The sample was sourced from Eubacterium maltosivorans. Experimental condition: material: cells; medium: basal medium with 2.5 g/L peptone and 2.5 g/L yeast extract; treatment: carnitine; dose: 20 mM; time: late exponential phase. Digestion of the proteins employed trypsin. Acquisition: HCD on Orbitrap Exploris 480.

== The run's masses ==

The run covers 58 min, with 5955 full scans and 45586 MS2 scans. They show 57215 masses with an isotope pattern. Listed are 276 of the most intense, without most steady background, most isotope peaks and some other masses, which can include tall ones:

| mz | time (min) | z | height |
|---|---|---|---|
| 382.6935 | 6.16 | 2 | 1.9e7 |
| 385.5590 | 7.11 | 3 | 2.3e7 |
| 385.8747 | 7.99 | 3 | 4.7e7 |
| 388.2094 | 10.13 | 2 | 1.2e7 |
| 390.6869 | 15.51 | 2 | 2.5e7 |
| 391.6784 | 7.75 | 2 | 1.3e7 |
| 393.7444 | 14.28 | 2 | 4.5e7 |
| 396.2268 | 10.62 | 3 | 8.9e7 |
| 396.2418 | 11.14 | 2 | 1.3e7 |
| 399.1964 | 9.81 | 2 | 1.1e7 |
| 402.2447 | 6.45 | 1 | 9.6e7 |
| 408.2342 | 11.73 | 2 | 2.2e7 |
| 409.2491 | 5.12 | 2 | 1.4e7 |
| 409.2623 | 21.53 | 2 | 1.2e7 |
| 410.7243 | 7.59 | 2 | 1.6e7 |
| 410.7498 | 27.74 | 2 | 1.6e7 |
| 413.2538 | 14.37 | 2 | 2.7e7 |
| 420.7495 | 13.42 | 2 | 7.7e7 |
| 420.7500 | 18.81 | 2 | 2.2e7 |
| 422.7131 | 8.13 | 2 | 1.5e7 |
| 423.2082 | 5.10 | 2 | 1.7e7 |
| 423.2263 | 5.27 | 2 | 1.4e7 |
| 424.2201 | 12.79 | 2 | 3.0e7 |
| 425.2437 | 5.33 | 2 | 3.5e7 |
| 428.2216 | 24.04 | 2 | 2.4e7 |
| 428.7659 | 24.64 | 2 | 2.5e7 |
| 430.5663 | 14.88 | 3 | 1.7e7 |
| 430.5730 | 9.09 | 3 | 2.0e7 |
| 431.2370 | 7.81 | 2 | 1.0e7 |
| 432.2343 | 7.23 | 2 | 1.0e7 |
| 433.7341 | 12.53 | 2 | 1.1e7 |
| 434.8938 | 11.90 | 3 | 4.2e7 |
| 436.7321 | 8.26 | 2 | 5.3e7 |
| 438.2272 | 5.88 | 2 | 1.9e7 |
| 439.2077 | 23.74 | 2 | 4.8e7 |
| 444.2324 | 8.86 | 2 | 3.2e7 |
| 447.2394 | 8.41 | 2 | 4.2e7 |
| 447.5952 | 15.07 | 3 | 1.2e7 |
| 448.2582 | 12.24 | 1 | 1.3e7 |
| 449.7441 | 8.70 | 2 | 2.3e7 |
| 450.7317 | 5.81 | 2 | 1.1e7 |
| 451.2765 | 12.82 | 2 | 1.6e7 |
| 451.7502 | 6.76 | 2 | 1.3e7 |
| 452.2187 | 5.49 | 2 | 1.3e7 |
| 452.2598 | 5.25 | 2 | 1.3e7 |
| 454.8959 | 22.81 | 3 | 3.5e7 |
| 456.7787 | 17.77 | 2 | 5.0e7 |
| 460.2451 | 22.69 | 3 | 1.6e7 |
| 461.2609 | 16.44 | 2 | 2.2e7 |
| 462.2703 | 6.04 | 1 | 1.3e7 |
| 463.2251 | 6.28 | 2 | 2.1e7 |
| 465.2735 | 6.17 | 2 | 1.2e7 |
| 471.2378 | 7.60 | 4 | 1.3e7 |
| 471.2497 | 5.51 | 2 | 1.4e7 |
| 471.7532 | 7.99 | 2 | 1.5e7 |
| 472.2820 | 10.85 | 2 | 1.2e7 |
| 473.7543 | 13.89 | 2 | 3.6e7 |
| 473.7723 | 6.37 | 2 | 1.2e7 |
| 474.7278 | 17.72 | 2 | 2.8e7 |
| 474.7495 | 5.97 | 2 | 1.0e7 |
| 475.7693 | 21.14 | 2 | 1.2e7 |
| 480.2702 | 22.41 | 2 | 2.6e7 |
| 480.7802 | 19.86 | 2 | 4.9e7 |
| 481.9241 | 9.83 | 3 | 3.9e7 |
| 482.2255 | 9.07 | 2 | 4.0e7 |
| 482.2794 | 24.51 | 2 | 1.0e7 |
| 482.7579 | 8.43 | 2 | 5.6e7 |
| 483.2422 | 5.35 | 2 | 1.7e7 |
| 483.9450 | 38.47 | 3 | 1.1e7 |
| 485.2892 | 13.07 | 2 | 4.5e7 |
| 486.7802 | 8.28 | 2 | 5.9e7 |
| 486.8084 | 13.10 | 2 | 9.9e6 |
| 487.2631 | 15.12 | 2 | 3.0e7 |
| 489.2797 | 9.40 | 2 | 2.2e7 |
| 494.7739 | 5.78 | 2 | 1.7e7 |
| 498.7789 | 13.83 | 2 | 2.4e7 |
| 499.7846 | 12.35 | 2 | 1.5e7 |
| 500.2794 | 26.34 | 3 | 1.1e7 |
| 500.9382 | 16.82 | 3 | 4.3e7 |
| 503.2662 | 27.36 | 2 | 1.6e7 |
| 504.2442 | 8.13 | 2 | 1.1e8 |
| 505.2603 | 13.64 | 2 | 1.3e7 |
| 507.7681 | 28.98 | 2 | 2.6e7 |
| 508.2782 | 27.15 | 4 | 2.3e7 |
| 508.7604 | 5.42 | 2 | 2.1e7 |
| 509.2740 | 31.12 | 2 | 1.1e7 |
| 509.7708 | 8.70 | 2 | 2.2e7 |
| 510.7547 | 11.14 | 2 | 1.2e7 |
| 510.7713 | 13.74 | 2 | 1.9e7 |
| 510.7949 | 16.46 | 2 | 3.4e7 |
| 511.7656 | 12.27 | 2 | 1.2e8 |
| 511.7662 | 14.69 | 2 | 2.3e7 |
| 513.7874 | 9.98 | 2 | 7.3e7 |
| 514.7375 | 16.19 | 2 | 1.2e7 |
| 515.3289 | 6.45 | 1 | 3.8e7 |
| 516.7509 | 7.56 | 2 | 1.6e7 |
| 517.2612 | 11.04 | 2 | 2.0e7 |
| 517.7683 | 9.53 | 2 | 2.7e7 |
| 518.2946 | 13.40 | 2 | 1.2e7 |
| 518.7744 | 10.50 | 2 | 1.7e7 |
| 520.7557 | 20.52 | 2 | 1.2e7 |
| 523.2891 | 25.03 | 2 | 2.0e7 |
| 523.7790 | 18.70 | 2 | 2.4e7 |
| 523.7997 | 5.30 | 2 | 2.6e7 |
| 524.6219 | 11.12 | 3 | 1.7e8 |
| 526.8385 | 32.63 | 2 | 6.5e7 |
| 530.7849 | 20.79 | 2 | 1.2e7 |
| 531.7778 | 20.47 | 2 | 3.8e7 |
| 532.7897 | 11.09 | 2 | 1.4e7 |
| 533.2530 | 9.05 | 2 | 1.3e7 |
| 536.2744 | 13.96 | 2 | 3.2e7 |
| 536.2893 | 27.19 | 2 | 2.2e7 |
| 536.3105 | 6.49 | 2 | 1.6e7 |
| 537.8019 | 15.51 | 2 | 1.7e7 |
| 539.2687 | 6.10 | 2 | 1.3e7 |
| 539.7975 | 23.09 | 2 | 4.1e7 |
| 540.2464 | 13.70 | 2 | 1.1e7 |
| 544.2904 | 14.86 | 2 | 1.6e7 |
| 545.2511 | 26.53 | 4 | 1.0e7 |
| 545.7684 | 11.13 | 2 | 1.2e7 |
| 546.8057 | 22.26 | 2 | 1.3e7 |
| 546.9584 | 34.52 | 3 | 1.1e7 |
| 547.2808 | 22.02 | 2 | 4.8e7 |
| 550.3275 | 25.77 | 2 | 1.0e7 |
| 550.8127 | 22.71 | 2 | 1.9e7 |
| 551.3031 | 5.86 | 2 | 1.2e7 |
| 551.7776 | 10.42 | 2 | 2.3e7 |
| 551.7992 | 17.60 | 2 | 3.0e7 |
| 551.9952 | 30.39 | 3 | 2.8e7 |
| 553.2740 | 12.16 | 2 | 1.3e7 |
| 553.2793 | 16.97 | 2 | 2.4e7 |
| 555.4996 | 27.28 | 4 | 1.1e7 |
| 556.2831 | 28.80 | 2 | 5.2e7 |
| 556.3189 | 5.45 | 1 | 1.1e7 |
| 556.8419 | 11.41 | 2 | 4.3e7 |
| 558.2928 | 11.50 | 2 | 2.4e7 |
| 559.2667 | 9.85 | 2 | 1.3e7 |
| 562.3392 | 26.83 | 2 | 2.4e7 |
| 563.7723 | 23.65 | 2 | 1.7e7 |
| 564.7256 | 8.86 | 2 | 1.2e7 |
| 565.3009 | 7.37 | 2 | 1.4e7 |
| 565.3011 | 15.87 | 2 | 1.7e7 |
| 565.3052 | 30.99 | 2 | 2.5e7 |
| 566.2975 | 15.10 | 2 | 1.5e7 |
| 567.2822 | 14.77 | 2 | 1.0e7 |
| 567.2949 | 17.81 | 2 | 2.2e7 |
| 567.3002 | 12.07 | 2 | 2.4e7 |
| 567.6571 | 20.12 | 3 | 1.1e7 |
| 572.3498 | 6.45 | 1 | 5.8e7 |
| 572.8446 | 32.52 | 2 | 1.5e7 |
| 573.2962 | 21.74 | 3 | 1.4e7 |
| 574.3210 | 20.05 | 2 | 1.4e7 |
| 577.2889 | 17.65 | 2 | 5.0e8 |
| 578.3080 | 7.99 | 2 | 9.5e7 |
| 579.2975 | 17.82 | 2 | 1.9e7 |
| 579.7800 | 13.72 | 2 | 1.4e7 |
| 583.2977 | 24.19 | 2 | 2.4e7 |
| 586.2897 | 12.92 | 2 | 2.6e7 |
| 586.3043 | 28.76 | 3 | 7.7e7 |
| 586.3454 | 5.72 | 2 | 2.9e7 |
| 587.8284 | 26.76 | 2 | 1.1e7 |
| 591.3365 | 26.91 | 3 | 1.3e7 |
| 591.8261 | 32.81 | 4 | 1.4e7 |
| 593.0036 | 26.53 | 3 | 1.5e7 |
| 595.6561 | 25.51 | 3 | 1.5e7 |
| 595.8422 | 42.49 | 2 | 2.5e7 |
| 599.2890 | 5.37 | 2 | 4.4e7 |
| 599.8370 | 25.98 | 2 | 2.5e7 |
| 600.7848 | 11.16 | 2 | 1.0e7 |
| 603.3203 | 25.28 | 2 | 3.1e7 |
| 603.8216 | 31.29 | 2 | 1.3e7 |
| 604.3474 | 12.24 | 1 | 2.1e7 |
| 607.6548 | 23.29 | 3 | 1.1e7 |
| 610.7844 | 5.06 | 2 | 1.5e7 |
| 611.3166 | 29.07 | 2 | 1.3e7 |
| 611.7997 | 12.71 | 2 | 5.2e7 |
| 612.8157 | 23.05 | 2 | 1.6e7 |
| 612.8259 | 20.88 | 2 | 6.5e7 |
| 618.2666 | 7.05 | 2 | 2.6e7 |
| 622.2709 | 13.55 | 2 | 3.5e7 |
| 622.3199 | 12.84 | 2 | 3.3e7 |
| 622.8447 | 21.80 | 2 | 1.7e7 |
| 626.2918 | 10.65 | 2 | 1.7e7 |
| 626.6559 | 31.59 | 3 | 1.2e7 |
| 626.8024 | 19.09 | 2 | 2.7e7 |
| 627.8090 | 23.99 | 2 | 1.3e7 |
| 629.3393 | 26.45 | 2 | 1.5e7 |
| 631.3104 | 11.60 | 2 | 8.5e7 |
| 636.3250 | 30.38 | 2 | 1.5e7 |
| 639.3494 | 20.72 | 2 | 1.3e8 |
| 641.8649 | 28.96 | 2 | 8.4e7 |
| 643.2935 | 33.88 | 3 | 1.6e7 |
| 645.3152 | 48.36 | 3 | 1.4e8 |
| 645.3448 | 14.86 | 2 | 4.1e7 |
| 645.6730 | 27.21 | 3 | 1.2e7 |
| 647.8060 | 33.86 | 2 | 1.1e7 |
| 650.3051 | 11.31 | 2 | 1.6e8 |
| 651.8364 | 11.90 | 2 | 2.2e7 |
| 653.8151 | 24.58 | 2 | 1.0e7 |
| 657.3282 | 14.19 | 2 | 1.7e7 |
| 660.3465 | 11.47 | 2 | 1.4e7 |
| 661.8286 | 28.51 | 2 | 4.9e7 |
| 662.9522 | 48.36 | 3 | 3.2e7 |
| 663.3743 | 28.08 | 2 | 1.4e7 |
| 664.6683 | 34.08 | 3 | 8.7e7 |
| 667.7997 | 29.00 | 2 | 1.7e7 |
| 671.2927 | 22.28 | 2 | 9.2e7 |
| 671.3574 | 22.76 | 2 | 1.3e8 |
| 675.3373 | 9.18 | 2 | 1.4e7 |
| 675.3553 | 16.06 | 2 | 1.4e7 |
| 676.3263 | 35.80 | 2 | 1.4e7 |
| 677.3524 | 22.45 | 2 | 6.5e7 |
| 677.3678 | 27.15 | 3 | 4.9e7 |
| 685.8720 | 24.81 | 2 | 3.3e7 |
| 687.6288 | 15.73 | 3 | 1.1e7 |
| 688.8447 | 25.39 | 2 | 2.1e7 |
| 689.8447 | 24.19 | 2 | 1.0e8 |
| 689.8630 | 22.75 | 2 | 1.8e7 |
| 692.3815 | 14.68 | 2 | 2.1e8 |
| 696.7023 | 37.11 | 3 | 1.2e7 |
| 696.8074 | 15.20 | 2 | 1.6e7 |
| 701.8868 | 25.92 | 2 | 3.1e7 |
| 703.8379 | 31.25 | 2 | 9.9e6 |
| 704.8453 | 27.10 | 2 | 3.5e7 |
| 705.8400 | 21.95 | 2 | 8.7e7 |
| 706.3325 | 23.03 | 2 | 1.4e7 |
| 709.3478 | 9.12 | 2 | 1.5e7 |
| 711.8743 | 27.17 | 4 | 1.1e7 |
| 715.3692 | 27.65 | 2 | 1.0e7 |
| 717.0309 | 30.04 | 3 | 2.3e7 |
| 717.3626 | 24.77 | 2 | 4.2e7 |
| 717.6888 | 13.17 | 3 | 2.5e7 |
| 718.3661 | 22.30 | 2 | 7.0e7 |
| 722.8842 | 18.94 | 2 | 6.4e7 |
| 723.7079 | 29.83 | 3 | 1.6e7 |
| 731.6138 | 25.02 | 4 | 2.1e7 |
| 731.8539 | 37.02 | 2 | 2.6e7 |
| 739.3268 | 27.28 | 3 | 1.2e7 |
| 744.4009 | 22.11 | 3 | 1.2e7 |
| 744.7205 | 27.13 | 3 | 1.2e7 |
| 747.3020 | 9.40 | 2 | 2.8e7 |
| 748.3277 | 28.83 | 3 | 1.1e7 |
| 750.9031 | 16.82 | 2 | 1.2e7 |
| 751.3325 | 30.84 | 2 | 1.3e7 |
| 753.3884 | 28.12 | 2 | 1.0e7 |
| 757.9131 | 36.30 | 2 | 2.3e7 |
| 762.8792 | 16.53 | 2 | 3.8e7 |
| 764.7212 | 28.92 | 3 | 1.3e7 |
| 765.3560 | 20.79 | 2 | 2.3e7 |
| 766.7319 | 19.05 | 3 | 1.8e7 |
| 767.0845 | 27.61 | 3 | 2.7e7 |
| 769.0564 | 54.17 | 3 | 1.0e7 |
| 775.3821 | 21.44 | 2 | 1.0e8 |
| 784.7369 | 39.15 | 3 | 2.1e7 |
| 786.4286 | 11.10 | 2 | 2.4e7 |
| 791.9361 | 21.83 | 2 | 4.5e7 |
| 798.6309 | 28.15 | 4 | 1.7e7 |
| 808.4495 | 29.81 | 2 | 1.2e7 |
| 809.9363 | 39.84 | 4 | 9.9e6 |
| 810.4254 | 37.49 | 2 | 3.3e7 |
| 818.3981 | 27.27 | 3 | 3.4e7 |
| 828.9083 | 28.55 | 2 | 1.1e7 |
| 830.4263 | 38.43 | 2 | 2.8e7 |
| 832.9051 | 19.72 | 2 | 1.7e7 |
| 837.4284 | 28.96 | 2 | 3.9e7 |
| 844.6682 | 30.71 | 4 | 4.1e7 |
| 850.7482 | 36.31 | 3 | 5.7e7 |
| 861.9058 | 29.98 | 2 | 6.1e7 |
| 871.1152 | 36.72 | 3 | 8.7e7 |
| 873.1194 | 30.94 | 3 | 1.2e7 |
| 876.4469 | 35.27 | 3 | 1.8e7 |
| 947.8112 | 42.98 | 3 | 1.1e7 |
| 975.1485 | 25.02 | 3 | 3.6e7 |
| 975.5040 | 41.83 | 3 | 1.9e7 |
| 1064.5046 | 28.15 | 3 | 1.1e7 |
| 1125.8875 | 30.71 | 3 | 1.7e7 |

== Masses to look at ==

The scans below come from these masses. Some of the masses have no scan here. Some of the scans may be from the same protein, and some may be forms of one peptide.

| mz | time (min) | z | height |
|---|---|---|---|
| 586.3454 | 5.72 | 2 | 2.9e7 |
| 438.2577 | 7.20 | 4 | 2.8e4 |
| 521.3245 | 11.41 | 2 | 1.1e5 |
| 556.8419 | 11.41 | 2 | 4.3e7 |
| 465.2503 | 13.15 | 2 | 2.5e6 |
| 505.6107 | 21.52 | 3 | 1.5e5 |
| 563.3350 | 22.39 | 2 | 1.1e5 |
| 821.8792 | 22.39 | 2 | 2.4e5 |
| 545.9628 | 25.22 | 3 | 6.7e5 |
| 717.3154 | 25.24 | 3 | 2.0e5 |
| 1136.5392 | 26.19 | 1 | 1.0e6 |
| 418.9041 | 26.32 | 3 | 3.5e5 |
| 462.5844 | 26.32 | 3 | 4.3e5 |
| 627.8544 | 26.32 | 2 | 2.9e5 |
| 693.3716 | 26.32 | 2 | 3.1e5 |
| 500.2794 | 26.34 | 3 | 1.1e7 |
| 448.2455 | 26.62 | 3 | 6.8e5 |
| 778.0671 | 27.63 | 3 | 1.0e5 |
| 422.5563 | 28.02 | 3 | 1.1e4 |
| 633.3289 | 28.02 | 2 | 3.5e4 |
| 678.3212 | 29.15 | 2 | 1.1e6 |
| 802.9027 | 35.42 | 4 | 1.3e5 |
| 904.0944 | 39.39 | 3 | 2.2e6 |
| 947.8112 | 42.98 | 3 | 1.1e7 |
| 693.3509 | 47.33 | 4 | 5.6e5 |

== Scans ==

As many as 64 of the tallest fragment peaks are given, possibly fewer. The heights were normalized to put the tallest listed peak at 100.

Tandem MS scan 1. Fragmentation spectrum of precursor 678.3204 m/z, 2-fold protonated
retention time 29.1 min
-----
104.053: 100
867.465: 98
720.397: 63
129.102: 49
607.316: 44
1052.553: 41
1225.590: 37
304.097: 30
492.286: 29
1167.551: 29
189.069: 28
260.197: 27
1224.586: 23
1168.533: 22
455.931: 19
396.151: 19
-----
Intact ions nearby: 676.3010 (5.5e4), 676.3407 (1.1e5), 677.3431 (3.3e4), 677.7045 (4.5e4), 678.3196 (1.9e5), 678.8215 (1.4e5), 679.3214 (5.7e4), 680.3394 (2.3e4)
Peptide matches:
* MGDGQFIDTMIK | 99%
Fragment ions: M immonium = 104.053, y1-H2O = 129.102, b2 = 189.069, y2 = 260.197, b3 = 304.097, y4 = 492.286, y5 = 607.316, y6 = 720.397, y7 = 867.465, y9 = 1052.553, y11 = 1224.586

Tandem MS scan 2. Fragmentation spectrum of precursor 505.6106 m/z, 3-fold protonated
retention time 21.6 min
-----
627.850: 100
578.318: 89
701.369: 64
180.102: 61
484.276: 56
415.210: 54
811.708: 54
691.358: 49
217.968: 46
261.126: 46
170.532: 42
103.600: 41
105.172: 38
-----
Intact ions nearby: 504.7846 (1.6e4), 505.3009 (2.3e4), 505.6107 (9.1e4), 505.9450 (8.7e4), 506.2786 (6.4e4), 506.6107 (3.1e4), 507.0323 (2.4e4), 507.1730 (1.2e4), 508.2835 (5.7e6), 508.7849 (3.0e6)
Peptide matches:
* IM[+15.9949]VTLLHEMQKR | 90%
Fragment ions: b2 = 261.126, precursor-CH4SO+++ = 484.276, y9++ = 578.318, y10++ = 627.850, y5 = 691.358, y11++ = 701.369

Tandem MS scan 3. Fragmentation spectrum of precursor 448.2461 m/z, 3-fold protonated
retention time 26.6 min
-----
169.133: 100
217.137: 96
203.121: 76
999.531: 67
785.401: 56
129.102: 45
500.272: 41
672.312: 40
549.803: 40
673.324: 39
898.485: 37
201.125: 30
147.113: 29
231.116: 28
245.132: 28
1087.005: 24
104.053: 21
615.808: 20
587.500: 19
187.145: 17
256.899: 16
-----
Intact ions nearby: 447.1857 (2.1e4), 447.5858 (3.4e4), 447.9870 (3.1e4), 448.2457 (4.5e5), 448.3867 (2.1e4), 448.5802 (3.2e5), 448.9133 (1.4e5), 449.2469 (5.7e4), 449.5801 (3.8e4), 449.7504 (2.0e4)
Peptide matches:
* IMVTLLHEMQK | 99%
Fragment ions: M immonium = 104.053, y1-H2O = 129.102, y1 = 147.113, internal VT = 201.125, internal MV-CO = 203.121, a2 = 217.137, internal MV = 231.116, b2 = 245.132, y8++ = 500.272, y9++ = 549.803, y5 = 672.312, y6 = 785.401, y7 = 898.485, y8 = 999.531

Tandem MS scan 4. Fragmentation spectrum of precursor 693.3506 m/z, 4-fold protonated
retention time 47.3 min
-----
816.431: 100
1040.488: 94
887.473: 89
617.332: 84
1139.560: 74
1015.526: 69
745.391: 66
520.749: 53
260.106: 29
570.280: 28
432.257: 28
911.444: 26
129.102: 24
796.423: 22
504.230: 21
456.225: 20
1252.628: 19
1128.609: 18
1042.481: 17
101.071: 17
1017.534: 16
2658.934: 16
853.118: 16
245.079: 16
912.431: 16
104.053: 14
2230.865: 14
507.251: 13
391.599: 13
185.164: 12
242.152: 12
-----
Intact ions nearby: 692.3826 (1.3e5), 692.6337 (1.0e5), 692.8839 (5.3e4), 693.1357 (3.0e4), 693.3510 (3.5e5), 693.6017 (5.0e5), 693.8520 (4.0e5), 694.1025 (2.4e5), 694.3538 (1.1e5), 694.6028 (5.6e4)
Peptide matches:
* AGVKPEDVDEVLMGCVLQAAQGQSVAR | 90%
Fragment ions: a2 = 101.071, M immonium = 104.053, internal ED = 245.079, internal GCV = 260.106, y4 = 432.257, b9++ = 456.225, b10++ = 520.749, b11++ = 570.280, y6 = 617.332, y7 = 745.391, b8 = 796.423, y8 = 816.431, y9 = 887.473, b9 = 911.444, y10 = 1015.526, b10 = 1040.488, y11 = 1128.609, b11 = 1139.560, b12 = 1252.628

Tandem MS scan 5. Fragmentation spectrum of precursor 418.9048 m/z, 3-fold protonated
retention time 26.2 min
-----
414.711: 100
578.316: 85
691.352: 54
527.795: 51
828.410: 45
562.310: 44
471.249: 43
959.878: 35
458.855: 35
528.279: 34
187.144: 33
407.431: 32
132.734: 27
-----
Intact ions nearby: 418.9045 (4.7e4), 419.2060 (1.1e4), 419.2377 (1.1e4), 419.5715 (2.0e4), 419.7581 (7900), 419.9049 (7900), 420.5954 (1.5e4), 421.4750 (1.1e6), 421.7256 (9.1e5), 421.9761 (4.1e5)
Peptide matches:
* VTLLHEMQKR | 99%
Fragment ions: y6++ = 414.711, y7++ = 471.249, y8++ = 527.795, y4 = 562.310, y9++ = 578.316, y5 = 691.352, y6 = 828.410

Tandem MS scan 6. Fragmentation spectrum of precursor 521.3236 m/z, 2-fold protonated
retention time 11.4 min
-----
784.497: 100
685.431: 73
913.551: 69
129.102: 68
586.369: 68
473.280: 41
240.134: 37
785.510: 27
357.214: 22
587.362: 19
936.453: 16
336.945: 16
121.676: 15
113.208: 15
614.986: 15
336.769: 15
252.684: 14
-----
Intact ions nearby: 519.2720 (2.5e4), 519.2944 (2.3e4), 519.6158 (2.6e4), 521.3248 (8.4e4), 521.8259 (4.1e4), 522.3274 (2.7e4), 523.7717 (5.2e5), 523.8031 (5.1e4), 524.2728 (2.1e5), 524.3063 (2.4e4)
Peptide matches:
* KEVVLAGAVR | 99%
Fragment ions: b2-H2O = 240.134, b3 = 357.214, y5 = 473.280, y6 = 586.369, y7 = 685.431, y8 = 784.497, y9 = 913.551

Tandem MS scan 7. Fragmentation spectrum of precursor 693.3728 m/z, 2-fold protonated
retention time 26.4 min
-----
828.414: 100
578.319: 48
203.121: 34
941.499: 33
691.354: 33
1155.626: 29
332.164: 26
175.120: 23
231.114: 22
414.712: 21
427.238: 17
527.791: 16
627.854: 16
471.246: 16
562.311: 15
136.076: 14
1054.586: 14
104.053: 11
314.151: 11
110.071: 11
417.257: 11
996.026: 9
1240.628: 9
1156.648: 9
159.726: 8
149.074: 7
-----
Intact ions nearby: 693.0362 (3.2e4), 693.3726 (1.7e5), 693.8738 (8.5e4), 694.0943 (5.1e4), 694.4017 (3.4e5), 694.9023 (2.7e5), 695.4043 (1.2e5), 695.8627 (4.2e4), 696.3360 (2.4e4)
Relative to scan 5, this peptide measures about 131.04 Da heavier. The two peak together, so the shorter may have broken off the longer in the ion source. The peaks in common include scan 5's y4, y5, y6, y6++, y7++, y8++ and y9++.
Peptide matches:
* MVTLLHEMQKR | 99%
Fragment ions: M immonium = 104.053, H immonium = 110.071, y1 = 175.120, a2 = 203.121, b2 = 231.114, b3-H2O = 314.151, b3 = 332.164, y6++ = 414.712, b4-H2O = 427.238, y7++ = 471.246, y8++ = 527.791, y4 = 562.311, y9++ = 578.319, y10++ = 627.854, y5 = 691.354, y6 = 828.414, y7 = 941.499, y8 = 1054.586, y9 = 1155.626

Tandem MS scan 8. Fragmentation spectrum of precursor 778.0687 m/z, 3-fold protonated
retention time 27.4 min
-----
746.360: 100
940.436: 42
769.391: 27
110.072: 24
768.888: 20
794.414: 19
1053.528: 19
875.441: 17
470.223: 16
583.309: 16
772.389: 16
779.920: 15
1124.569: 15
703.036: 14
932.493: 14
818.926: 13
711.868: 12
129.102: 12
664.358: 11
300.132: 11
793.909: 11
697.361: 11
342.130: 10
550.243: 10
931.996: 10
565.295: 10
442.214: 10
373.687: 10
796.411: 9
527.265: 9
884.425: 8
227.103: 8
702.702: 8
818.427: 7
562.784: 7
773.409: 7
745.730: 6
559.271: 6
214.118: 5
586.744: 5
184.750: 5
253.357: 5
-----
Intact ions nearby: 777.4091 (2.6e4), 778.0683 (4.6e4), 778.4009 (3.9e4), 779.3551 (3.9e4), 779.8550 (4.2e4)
Peptide matches:
* PEDKLNVNGGAIALGHPVGASGCR | 99%
Fragment ions: H immonium = 110.072, internal NV = 214.118, b2 = 227.103, internal NGGA = 300.132, b3 = 342.130, y8++ = 373.687, y9++ = 442.214, b4 = 470.223, y11++ = 527.265, y6 = 550.243, y12++ = 562.784, b5-H2O = 565.295, b5 = 583.309, y21+++ = 664.358, b6 = 697.361, y22+++ = 702.702, y22+++ isotope = 703.036, y16++ = 711.868, y8 = 746.360, y17++ = 768.888, y17++ isotope = 769.391, precursor-NH3+++ = 772.389, b16++ = 793.909, b16++ isotope = 794.414, b7 = 796.411, y18++ = 818.427, y18++ isotope = 818.926, y19++ = 875.441, y20++ = 931.996, y20++ isotope = 932.493, y10 = 940.436, y11 = 1053.528, y12 = 1124.569

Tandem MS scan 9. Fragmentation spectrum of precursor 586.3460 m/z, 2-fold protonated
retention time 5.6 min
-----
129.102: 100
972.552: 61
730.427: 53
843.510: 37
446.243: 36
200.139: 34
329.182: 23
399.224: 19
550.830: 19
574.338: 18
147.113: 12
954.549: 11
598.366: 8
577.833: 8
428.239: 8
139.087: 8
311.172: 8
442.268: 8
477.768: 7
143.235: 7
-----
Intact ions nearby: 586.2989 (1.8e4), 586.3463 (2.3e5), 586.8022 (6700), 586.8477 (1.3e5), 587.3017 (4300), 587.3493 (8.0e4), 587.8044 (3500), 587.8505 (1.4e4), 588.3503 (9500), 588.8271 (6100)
Peptide matches:
* AKELGVKPMAK | 99%
Fragment ions: y1-H2O = 129.102, y1 = 147.113, b2 = 200.139, b3-H2O = 311.172, b3 = 329.182, internal ELGV = 399.224, b4 = 442.268, y4 = 446.243, y10++ = 550.830, y5 = 574.338, precursor-NH3++ = 577.833, y7 = 730.427, y8 = 843.510, b9 = 954.549, y9 = 972.552

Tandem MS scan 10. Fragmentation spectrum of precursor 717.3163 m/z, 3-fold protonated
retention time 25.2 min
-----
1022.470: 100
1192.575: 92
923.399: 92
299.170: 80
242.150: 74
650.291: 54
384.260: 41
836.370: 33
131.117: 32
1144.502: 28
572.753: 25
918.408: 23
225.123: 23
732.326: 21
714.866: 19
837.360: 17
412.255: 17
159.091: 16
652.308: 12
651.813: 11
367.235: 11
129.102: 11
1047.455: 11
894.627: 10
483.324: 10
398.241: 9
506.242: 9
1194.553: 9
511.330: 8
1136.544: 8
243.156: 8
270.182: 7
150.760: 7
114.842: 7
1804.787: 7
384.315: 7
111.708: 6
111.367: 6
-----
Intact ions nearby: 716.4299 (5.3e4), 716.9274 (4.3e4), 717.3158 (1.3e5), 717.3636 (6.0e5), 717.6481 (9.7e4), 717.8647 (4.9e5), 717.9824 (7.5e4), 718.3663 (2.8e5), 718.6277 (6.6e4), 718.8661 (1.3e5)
Peptide matches:
* EAVFTEEEAPEWGNQEER | 60%
Fragment ions: W immonium = 159.091, y9++ = 572.753, y6 = 732.326, y7 = 918.408, y8 = 1047.455, y9 = 1144.502
Apparently also in the isolation window: LQGIVSWGSGCAQK [z=2] - b2 = 242.150, b3 = 299.170, b4 = 412.255, y5 = 506.242, y7 = 650.291, y8 = 836.370, y9 = 923.399, y10 = 1022.470, y12 = 1192.575

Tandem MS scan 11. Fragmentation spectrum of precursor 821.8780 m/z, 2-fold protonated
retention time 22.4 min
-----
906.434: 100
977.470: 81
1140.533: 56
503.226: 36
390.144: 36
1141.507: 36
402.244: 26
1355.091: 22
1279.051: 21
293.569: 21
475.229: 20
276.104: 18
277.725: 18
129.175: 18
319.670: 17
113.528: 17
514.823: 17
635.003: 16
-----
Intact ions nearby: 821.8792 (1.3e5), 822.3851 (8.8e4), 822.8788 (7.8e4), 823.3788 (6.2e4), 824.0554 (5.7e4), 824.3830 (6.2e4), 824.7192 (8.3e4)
Peptide matches:
* C[+71.0371]TNLYAPEYDGGIR | 40%
Fragment ions: b2 = 276.104, b3 = 390.144, y4 = 402.244, b4 = 503.226, y8 = 906.434, y9 = 977.470, y10 = 1140.533

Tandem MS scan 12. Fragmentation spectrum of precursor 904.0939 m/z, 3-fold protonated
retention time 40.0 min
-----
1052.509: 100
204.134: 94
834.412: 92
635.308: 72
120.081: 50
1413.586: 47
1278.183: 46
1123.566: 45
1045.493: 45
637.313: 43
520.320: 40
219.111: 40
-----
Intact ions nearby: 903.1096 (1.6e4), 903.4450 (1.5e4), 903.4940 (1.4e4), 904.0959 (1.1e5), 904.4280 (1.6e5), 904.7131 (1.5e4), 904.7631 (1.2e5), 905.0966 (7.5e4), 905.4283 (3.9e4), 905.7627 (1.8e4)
Peptide matches:
* AGLTIDDMDLVEANEAFAAQSC[+71.0371]AVGK | 35%
Fragment ions: F immonium = 120.081, y2 = 204.134, internal AF = 219.111, y6 = 635.308, y8 = 834.412, b10 = 1045.493, y10 = 1052.509, y11 = 1123.566

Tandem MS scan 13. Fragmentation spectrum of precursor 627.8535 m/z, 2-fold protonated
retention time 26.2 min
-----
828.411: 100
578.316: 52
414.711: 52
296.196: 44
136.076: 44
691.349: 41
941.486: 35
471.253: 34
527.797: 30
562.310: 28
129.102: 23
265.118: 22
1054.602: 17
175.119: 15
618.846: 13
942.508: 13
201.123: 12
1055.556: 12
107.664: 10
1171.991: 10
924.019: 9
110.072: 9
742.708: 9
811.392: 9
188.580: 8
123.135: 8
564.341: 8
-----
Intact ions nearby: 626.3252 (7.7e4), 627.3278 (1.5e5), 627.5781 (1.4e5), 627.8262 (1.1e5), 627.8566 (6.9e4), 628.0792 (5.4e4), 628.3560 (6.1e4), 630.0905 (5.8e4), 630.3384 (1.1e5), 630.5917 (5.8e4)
The same neutral mass as scan 5, at another charge and at about the same time. Shared peaks include scan 5's y4, y5, y6, y6++, y7++, y8++ and y9++.
Peptide matches:
* VTLLHEMQKR | 99%
Fragment ions: H immonium = 110.072, y1 = 175.119, b2 = 201.123, b3-H2O = 296.196, y6++ = 414.711, y7++ = 471.253, y8++ = 527.797, y4 = 562.310, b5 = 564.341, y9++ = 578.316, precursor-H2O++ = 618.846, y5 = 691.349, y6-NH3 = 811.392, y6 = 828.411, y7 = 941.486

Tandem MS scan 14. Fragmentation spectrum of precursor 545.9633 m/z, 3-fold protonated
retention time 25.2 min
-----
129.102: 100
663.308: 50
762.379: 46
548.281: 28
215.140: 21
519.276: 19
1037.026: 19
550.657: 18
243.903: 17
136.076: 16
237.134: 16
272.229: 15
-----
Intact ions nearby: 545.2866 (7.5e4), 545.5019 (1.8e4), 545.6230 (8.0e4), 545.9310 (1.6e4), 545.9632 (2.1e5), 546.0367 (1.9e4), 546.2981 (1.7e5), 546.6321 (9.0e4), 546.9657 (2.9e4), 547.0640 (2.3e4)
Peptide matches:
* KEIVEFKVDEFPR | 90%
Fragment ions: y8++ = 519.276, y4 = 548.281, y5 = 663.308, y6 = 762.379

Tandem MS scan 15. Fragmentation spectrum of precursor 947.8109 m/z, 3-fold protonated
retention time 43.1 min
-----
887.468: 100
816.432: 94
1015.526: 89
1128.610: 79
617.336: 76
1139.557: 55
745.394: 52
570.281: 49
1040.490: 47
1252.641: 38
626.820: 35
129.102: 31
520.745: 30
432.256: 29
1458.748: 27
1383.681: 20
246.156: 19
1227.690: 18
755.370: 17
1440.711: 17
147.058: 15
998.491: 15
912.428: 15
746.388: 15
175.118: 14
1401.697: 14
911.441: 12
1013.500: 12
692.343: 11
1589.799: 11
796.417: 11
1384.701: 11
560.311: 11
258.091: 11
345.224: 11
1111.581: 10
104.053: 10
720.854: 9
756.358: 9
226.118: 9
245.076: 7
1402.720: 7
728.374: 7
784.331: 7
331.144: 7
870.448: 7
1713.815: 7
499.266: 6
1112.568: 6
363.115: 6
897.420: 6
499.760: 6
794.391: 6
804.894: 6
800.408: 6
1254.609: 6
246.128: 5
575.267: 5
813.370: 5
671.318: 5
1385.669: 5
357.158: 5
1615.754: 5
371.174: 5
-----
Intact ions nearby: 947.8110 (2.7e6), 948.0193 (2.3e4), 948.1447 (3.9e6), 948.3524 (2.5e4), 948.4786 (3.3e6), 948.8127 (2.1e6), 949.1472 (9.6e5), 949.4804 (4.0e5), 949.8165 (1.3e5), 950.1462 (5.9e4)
Compared with scan 4, this peptide measures about 71.04 Da heavier. Shared peaks include scan 4's b12, y4, y6, y7, y8, y9, y10 and y11.
Peptide matches:
* AGVKPEDVDEVLMGC[+71.0371]VLQAAQGQSVAR | 75%
Fragment ions: M immonium = 104.053, y1 = 175.118, internal ED = 245.076, y2 = 246.156, internal GC[+71.0371]V = 331.144, y3 = 345.224, internal MGC[+71.0371] = 363.115, y4 = 432.256, y10-H2O++ = 499.266, b10++ = 520.745, y5 = 560.311, b11++ = 570.281, y6 = 617.336, b12++ = 626.820, b13++ = 692.343, b14++ = 720.854, y7-NH3 = 728.374, y7 = 745.394, b8 = 796.417, y8 = 816.432, y9-NH3 = 870.448, y9 = 887.468, b9 = 911.441, y10-NH3 = 998.491, b19++ = 1013.500, y10 = 1015.526, b10 = 1040.490, y11-NH3 = 1111.581, y11 = 1128.610, b11 = 1139.557, b12 = 1252.641, b13 = 1383.681, y13-NH3 = 1384.701, b14 = 1440.711, y14 = 1458.748, y15 = 1589.799, b16 = 1713.815

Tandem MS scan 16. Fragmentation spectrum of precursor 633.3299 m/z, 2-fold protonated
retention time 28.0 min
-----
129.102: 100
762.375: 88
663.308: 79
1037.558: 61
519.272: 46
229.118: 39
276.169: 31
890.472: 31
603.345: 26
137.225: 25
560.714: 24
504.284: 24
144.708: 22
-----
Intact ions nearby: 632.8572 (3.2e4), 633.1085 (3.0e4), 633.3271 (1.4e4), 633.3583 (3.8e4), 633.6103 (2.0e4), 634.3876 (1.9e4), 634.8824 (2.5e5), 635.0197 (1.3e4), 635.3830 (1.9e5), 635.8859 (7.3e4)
Against scan 14, the neutral mass is about 370.22 Da lighter. Recurring here: scan 14's y5, y6 and y8++.
Peptide matches:
* VEFKVDEFPR | 90%
Fragment ions: b2 = 229.118, internal FK = 276.169, b4 = 504.284, y8++ = 519.272, b5 = 603.345, y5 = 663.308, y6 = 762.375, y7 = 890.472

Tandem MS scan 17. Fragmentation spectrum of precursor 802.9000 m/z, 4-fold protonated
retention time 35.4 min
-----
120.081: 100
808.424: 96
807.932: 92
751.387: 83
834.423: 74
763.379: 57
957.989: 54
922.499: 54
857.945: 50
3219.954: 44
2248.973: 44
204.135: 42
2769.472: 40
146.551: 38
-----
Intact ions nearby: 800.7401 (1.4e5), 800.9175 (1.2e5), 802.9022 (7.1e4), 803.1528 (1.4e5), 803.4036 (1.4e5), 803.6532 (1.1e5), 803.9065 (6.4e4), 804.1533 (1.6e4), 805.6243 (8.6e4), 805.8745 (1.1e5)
Peptide matches:
* KALEKAGLTIDDMDLVEANEAFAAQSCAVGK | 60%
Fragment ions: F immonium = 120.081, y2 = 204.135, b14++ = 751.387, y8 = 763.379, b15++ = 807.932, y9 = 834.423

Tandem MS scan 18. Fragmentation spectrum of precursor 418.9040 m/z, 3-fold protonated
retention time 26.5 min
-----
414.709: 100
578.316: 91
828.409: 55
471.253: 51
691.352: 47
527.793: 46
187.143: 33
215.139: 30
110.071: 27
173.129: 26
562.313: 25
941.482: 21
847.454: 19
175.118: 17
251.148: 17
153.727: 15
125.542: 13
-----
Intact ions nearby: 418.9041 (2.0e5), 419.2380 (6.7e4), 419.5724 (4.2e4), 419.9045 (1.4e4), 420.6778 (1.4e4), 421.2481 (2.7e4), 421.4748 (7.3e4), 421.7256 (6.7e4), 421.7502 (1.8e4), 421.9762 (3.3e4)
Same neutral mass as scan 13, in a different charge state and at about the same time. Recurring here: scan 13's y1, y4, y5, y6, y6++, y7++, y8++ and y9++.
Peptide matches:
* VTLLHEMQKR | 99%
Fragment ions: H immonium = 110.071, a2 = 173.129, y1 = 175.118, internal TL-CO = 187.143, internal TL = 215.139, internal LH = 251.148, y6++ = 414.709, y7++ = 471.253, y8++ = 527.793, y4 = 562.313, y9++ = 578.316, y5 = 691.352, y6 = 828.409

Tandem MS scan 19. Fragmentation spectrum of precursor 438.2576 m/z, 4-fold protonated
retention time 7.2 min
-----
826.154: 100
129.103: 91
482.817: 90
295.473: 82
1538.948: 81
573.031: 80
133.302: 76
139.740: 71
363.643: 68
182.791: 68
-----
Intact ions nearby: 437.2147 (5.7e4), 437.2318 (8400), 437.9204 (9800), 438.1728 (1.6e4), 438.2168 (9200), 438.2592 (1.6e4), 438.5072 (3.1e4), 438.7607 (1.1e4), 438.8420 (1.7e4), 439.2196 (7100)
Peptide matches: none found

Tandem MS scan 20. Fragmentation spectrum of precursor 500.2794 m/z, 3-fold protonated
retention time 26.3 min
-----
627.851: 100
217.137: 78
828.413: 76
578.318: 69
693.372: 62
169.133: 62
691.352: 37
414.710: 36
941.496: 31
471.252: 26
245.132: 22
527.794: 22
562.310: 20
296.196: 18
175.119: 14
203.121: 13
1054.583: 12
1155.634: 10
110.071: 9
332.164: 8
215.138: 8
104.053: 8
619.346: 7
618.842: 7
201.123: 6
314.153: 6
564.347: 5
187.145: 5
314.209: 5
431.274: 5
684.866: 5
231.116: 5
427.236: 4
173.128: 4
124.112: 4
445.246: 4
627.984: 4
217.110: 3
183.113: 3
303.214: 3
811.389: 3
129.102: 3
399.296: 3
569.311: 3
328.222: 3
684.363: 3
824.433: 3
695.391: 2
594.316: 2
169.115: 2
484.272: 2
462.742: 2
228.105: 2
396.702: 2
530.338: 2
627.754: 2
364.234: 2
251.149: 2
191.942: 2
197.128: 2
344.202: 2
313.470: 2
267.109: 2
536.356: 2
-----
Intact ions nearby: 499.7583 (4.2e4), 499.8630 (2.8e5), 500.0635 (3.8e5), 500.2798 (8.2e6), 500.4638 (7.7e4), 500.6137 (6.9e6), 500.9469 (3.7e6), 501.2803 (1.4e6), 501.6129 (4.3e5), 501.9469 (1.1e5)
Compared with scan 2, the neutral mass is about 15.99 Da lighter. Shared peaks include scan 2's y5, y9++ and y10++. Moved by the same mass, divided by the ion's charge: that scan's b2 to 245.132, y11++ to 693.372.
Peptide matches:
* IMVTLLHEMQKR | 99%
Fragment ions: M immonium = 104.053, H immonium = 110.071, internal VT-CO = 173.128, y1 = 175.119, internal VT-H2O = 183.113, internal TL-CO = 187.145, internal TL-H2O = 197.128, internal VT = 201.123, internal MV-CO = 203.121, internal TL = 215.138, a2 = 217.137, internal MV = 231.116, b2 = 245.132, internal LH = 251.149, internal HE = 267.109, internal VTL-H2O = 296.196, y2 = 303.214, internal MVT-H2O = 314.153, internal VTL = 314.209, internal TLL = 328.222, internal MVT = 332.164, b3 = 344.202, internal LLH = 364.234, y6++ = 414.710, b4-H2O = 427.236, y3 = 431.274, b4 = 445.246, y7-NH3++ = 462.742, y7++ = 471.252, y8++ = 527.794, y4 = 562.310, y9-H2O++ = 569.311, y9++ = 578.318, y10-H2O++ = 618.842, y10-H2O++ isotope = 619.346, y10++ = 627.851, y11-H2O++ = 684.363, y5 = 691.352, y11++ = 693.372, y6-NH3 = 811.389, y6 = 828.413, y7 = 941.496, y8 = 1054.583, y9 = 1155.634

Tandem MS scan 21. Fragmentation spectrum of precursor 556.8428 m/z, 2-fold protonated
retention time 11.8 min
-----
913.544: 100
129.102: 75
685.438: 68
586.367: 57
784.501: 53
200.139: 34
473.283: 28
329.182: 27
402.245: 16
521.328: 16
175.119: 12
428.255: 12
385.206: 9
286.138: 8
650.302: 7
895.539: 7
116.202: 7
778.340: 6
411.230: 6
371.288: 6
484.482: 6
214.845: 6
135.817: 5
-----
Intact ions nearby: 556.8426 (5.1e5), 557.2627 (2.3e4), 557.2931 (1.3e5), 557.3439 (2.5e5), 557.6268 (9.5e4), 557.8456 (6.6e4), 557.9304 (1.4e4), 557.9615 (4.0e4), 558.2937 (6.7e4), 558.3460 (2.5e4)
Compared with scan 6, the neutral mass is about 71.04 Da heavier. The two peak together, so the shorter may have broken off the longer in the ion source. Recurring here: that scan's y5, y6, y7, y8 and y9. Moved by the same mass: scan 6's b3 to 428.255 (b4 here).
Peptide matches:
* AKEVVLAGAVR | 99%
Fragment ions: y1 = 175.119, b2 = 200.139, b3 = 329.182, y4 = 402.245, b4-NH3 = 411.230, b4 = 428.255, y5 = 473.283, y10++ = 521.328, y6 = 586.367, y7 = 685.438, y8 = 784.501, y9-H2O = 895.539, y9 = 913.544

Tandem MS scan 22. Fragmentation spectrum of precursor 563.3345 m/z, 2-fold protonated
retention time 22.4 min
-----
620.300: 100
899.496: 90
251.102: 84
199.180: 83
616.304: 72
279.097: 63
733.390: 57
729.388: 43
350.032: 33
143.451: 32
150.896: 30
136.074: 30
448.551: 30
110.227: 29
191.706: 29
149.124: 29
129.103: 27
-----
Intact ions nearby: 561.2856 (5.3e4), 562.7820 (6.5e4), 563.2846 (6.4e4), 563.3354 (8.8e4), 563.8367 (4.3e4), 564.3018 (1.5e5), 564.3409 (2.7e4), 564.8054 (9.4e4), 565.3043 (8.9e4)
Peptide matches:
* IIGLLGPNGSGK | 90%
Fragment ions: y1-H2O = 129.103, a2 = 199.180, y7 = 616.304, y8 = 729.388, y10 = 899.496

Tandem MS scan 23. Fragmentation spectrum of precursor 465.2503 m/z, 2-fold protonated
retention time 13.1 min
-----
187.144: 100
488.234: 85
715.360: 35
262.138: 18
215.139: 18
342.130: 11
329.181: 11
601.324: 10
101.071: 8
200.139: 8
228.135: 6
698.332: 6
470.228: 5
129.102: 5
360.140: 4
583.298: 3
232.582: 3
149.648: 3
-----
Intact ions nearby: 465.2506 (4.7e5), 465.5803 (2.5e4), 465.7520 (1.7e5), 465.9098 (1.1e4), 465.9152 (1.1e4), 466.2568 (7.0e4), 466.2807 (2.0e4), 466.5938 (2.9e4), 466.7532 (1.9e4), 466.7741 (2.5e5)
Peptide matches:
* TLNIPEDK | 99%
Fragment ions: y1-H2O = 129.102, a2 = 187.144, internal LN-CO = 200.139, b2 = 215.139, internal LN = 228.135, y2 = 262.138, b3 = 329.181, internal PED = 342.130, y4-H2O = 470.228, y4 = 488.234, y5 = 601.324, y6-NH3 = 698.332, y6 = 715.360

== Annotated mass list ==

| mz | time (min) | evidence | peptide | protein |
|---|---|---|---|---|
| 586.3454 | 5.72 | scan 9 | AKELGVKPMAK | Acetyl-CoA acetyltransferase (A0A4V1GMA6) |
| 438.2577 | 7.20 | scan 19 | no label | - |
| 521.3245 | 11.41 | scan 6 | KEVVLAGAVR | Acetyl-CoA acetyltransferase (A0A4V1GMA6) |
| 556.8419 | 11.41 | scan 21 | AKEVVLAGAVR | Acetyl-CoA acetyltransferase (A0A4V1GMA6) |
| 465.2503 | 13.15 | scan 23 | TLNIPEDK | Acetyl-CoA acetyltransferase (A0A4V1GMA6) |
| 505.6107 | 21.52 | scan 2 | IM[+15.9949]VTLLHEMQKR | Acetyl-CoA acetyltransferase (A0A4V1GMA6) |
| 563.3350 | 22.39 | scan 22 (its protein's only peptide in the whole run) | IIGLLGPNGSGK | ABC transporter ATP-binding protein (A0A4V1GMA2) (rests on one peptide) |
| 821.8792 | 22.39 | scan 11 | C[+71.0371]TNLYAPEYDGGIR (only a guess) | rfbC, if the peptide is right |
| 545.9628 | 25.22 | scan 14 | KEIVEFKVDEFPR | Acetyl-CoA acetyltransferase (A0A4V1GMA6) |
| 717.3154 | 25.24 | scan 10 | EAVFTEEEAPEWGNQEER (uncertain) | Acetyl-CoA synthase subunit delta (A0A4P9CEB2), if the peptide is right |
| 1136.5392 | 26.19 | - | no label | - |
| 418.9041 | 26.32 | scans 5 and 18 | VTLLHEMQKR | Acetyl-CoA acetyltransferase (A0A4V1GMA6) |
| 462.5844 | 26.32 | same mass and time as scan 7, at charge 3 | MVTLLHEMQKR | Acetyl-CoA acetyltransferase (A0A4V1GMA6) |
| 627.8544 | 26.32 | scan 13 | VTLLHEMQKR | Acetyl-CoA acetyltransferase (A0A4V1GMA6) |
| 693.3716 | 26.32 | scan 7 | MVTLLHEMQKR | Acetyl-CoA acetyltransferase (A0A4V1GMA6) |
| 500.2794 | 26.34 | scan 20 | IMVTLLHEMQKR | Acetyl-CoA acetyltransferase (A0A4V1GMA6) |
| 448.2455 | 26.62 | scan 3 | IMVTLLHEMQK | Acetyl-CoA acetyltransferase (A0A4V1GMA6) |
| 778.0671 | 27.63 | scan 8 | PEDKLNVNGGAIALGHPVGASGCR | Acetyl-CoA acetyltransferase (A0A4V1GMA6) |
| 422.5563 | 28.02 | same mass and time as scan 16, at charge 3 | VEFKVDEFPR | Acetyl-CoA acetyltransferase (A0A4V1GMA6) |
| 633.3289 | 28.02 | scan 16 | VEFKVDEFPR | Acetyl-CoA acetyltransferase (A0A4V1GMA6) |
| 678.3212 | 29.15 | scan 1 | MGDGQFIDTMIK | Acetyl-CoA acetyltransferase (A0A4V1GMA6) |
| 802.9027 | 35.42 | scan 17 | KALEKAGLTIDDMDLVEANEAFAAQSCAVGK (uncertain) | Acetyl-CoA acetyltransferase (A0A4V1GMA6), if the peptide is right |
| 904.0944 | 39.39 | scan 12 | AGLTIDDMDLVEANEAFAAQSC[+71.0371]AVGK (only a guess) | Acetyl-CoA acetyltransferase (A0A4V1GMA6), if the peptide is right |
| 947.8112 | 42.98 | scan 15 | AGVKPEDVDEVLMGC[+71.0371]VLQAAQGQSVAR (uncertain) | Acetyl-CoA acetyltransferase (A0A4V1GMA6), if the peptide is right |
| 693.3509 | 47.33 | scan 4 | AGVKPEDVDEVLMGCVLQAAQGQSVAR | Acetyl-CoA acetyltransferase (A0A4V1GMA6) |

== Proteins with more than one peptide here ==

- Scans 1, 2, 3, 4, 5, 6, 7, 8, 9, 13, 14, 16, 18, 20, 21 and 23: 13 peptides of Acetyl-CoA acetyltransferase (CPZ25_015195, A0A4V1GMA6). These scans cover residues 2-12, 42-68, 135-146, 209-221, 265-275 and 330-369 of its 393 residues. Scans 12, 15 and 17 may belong here too.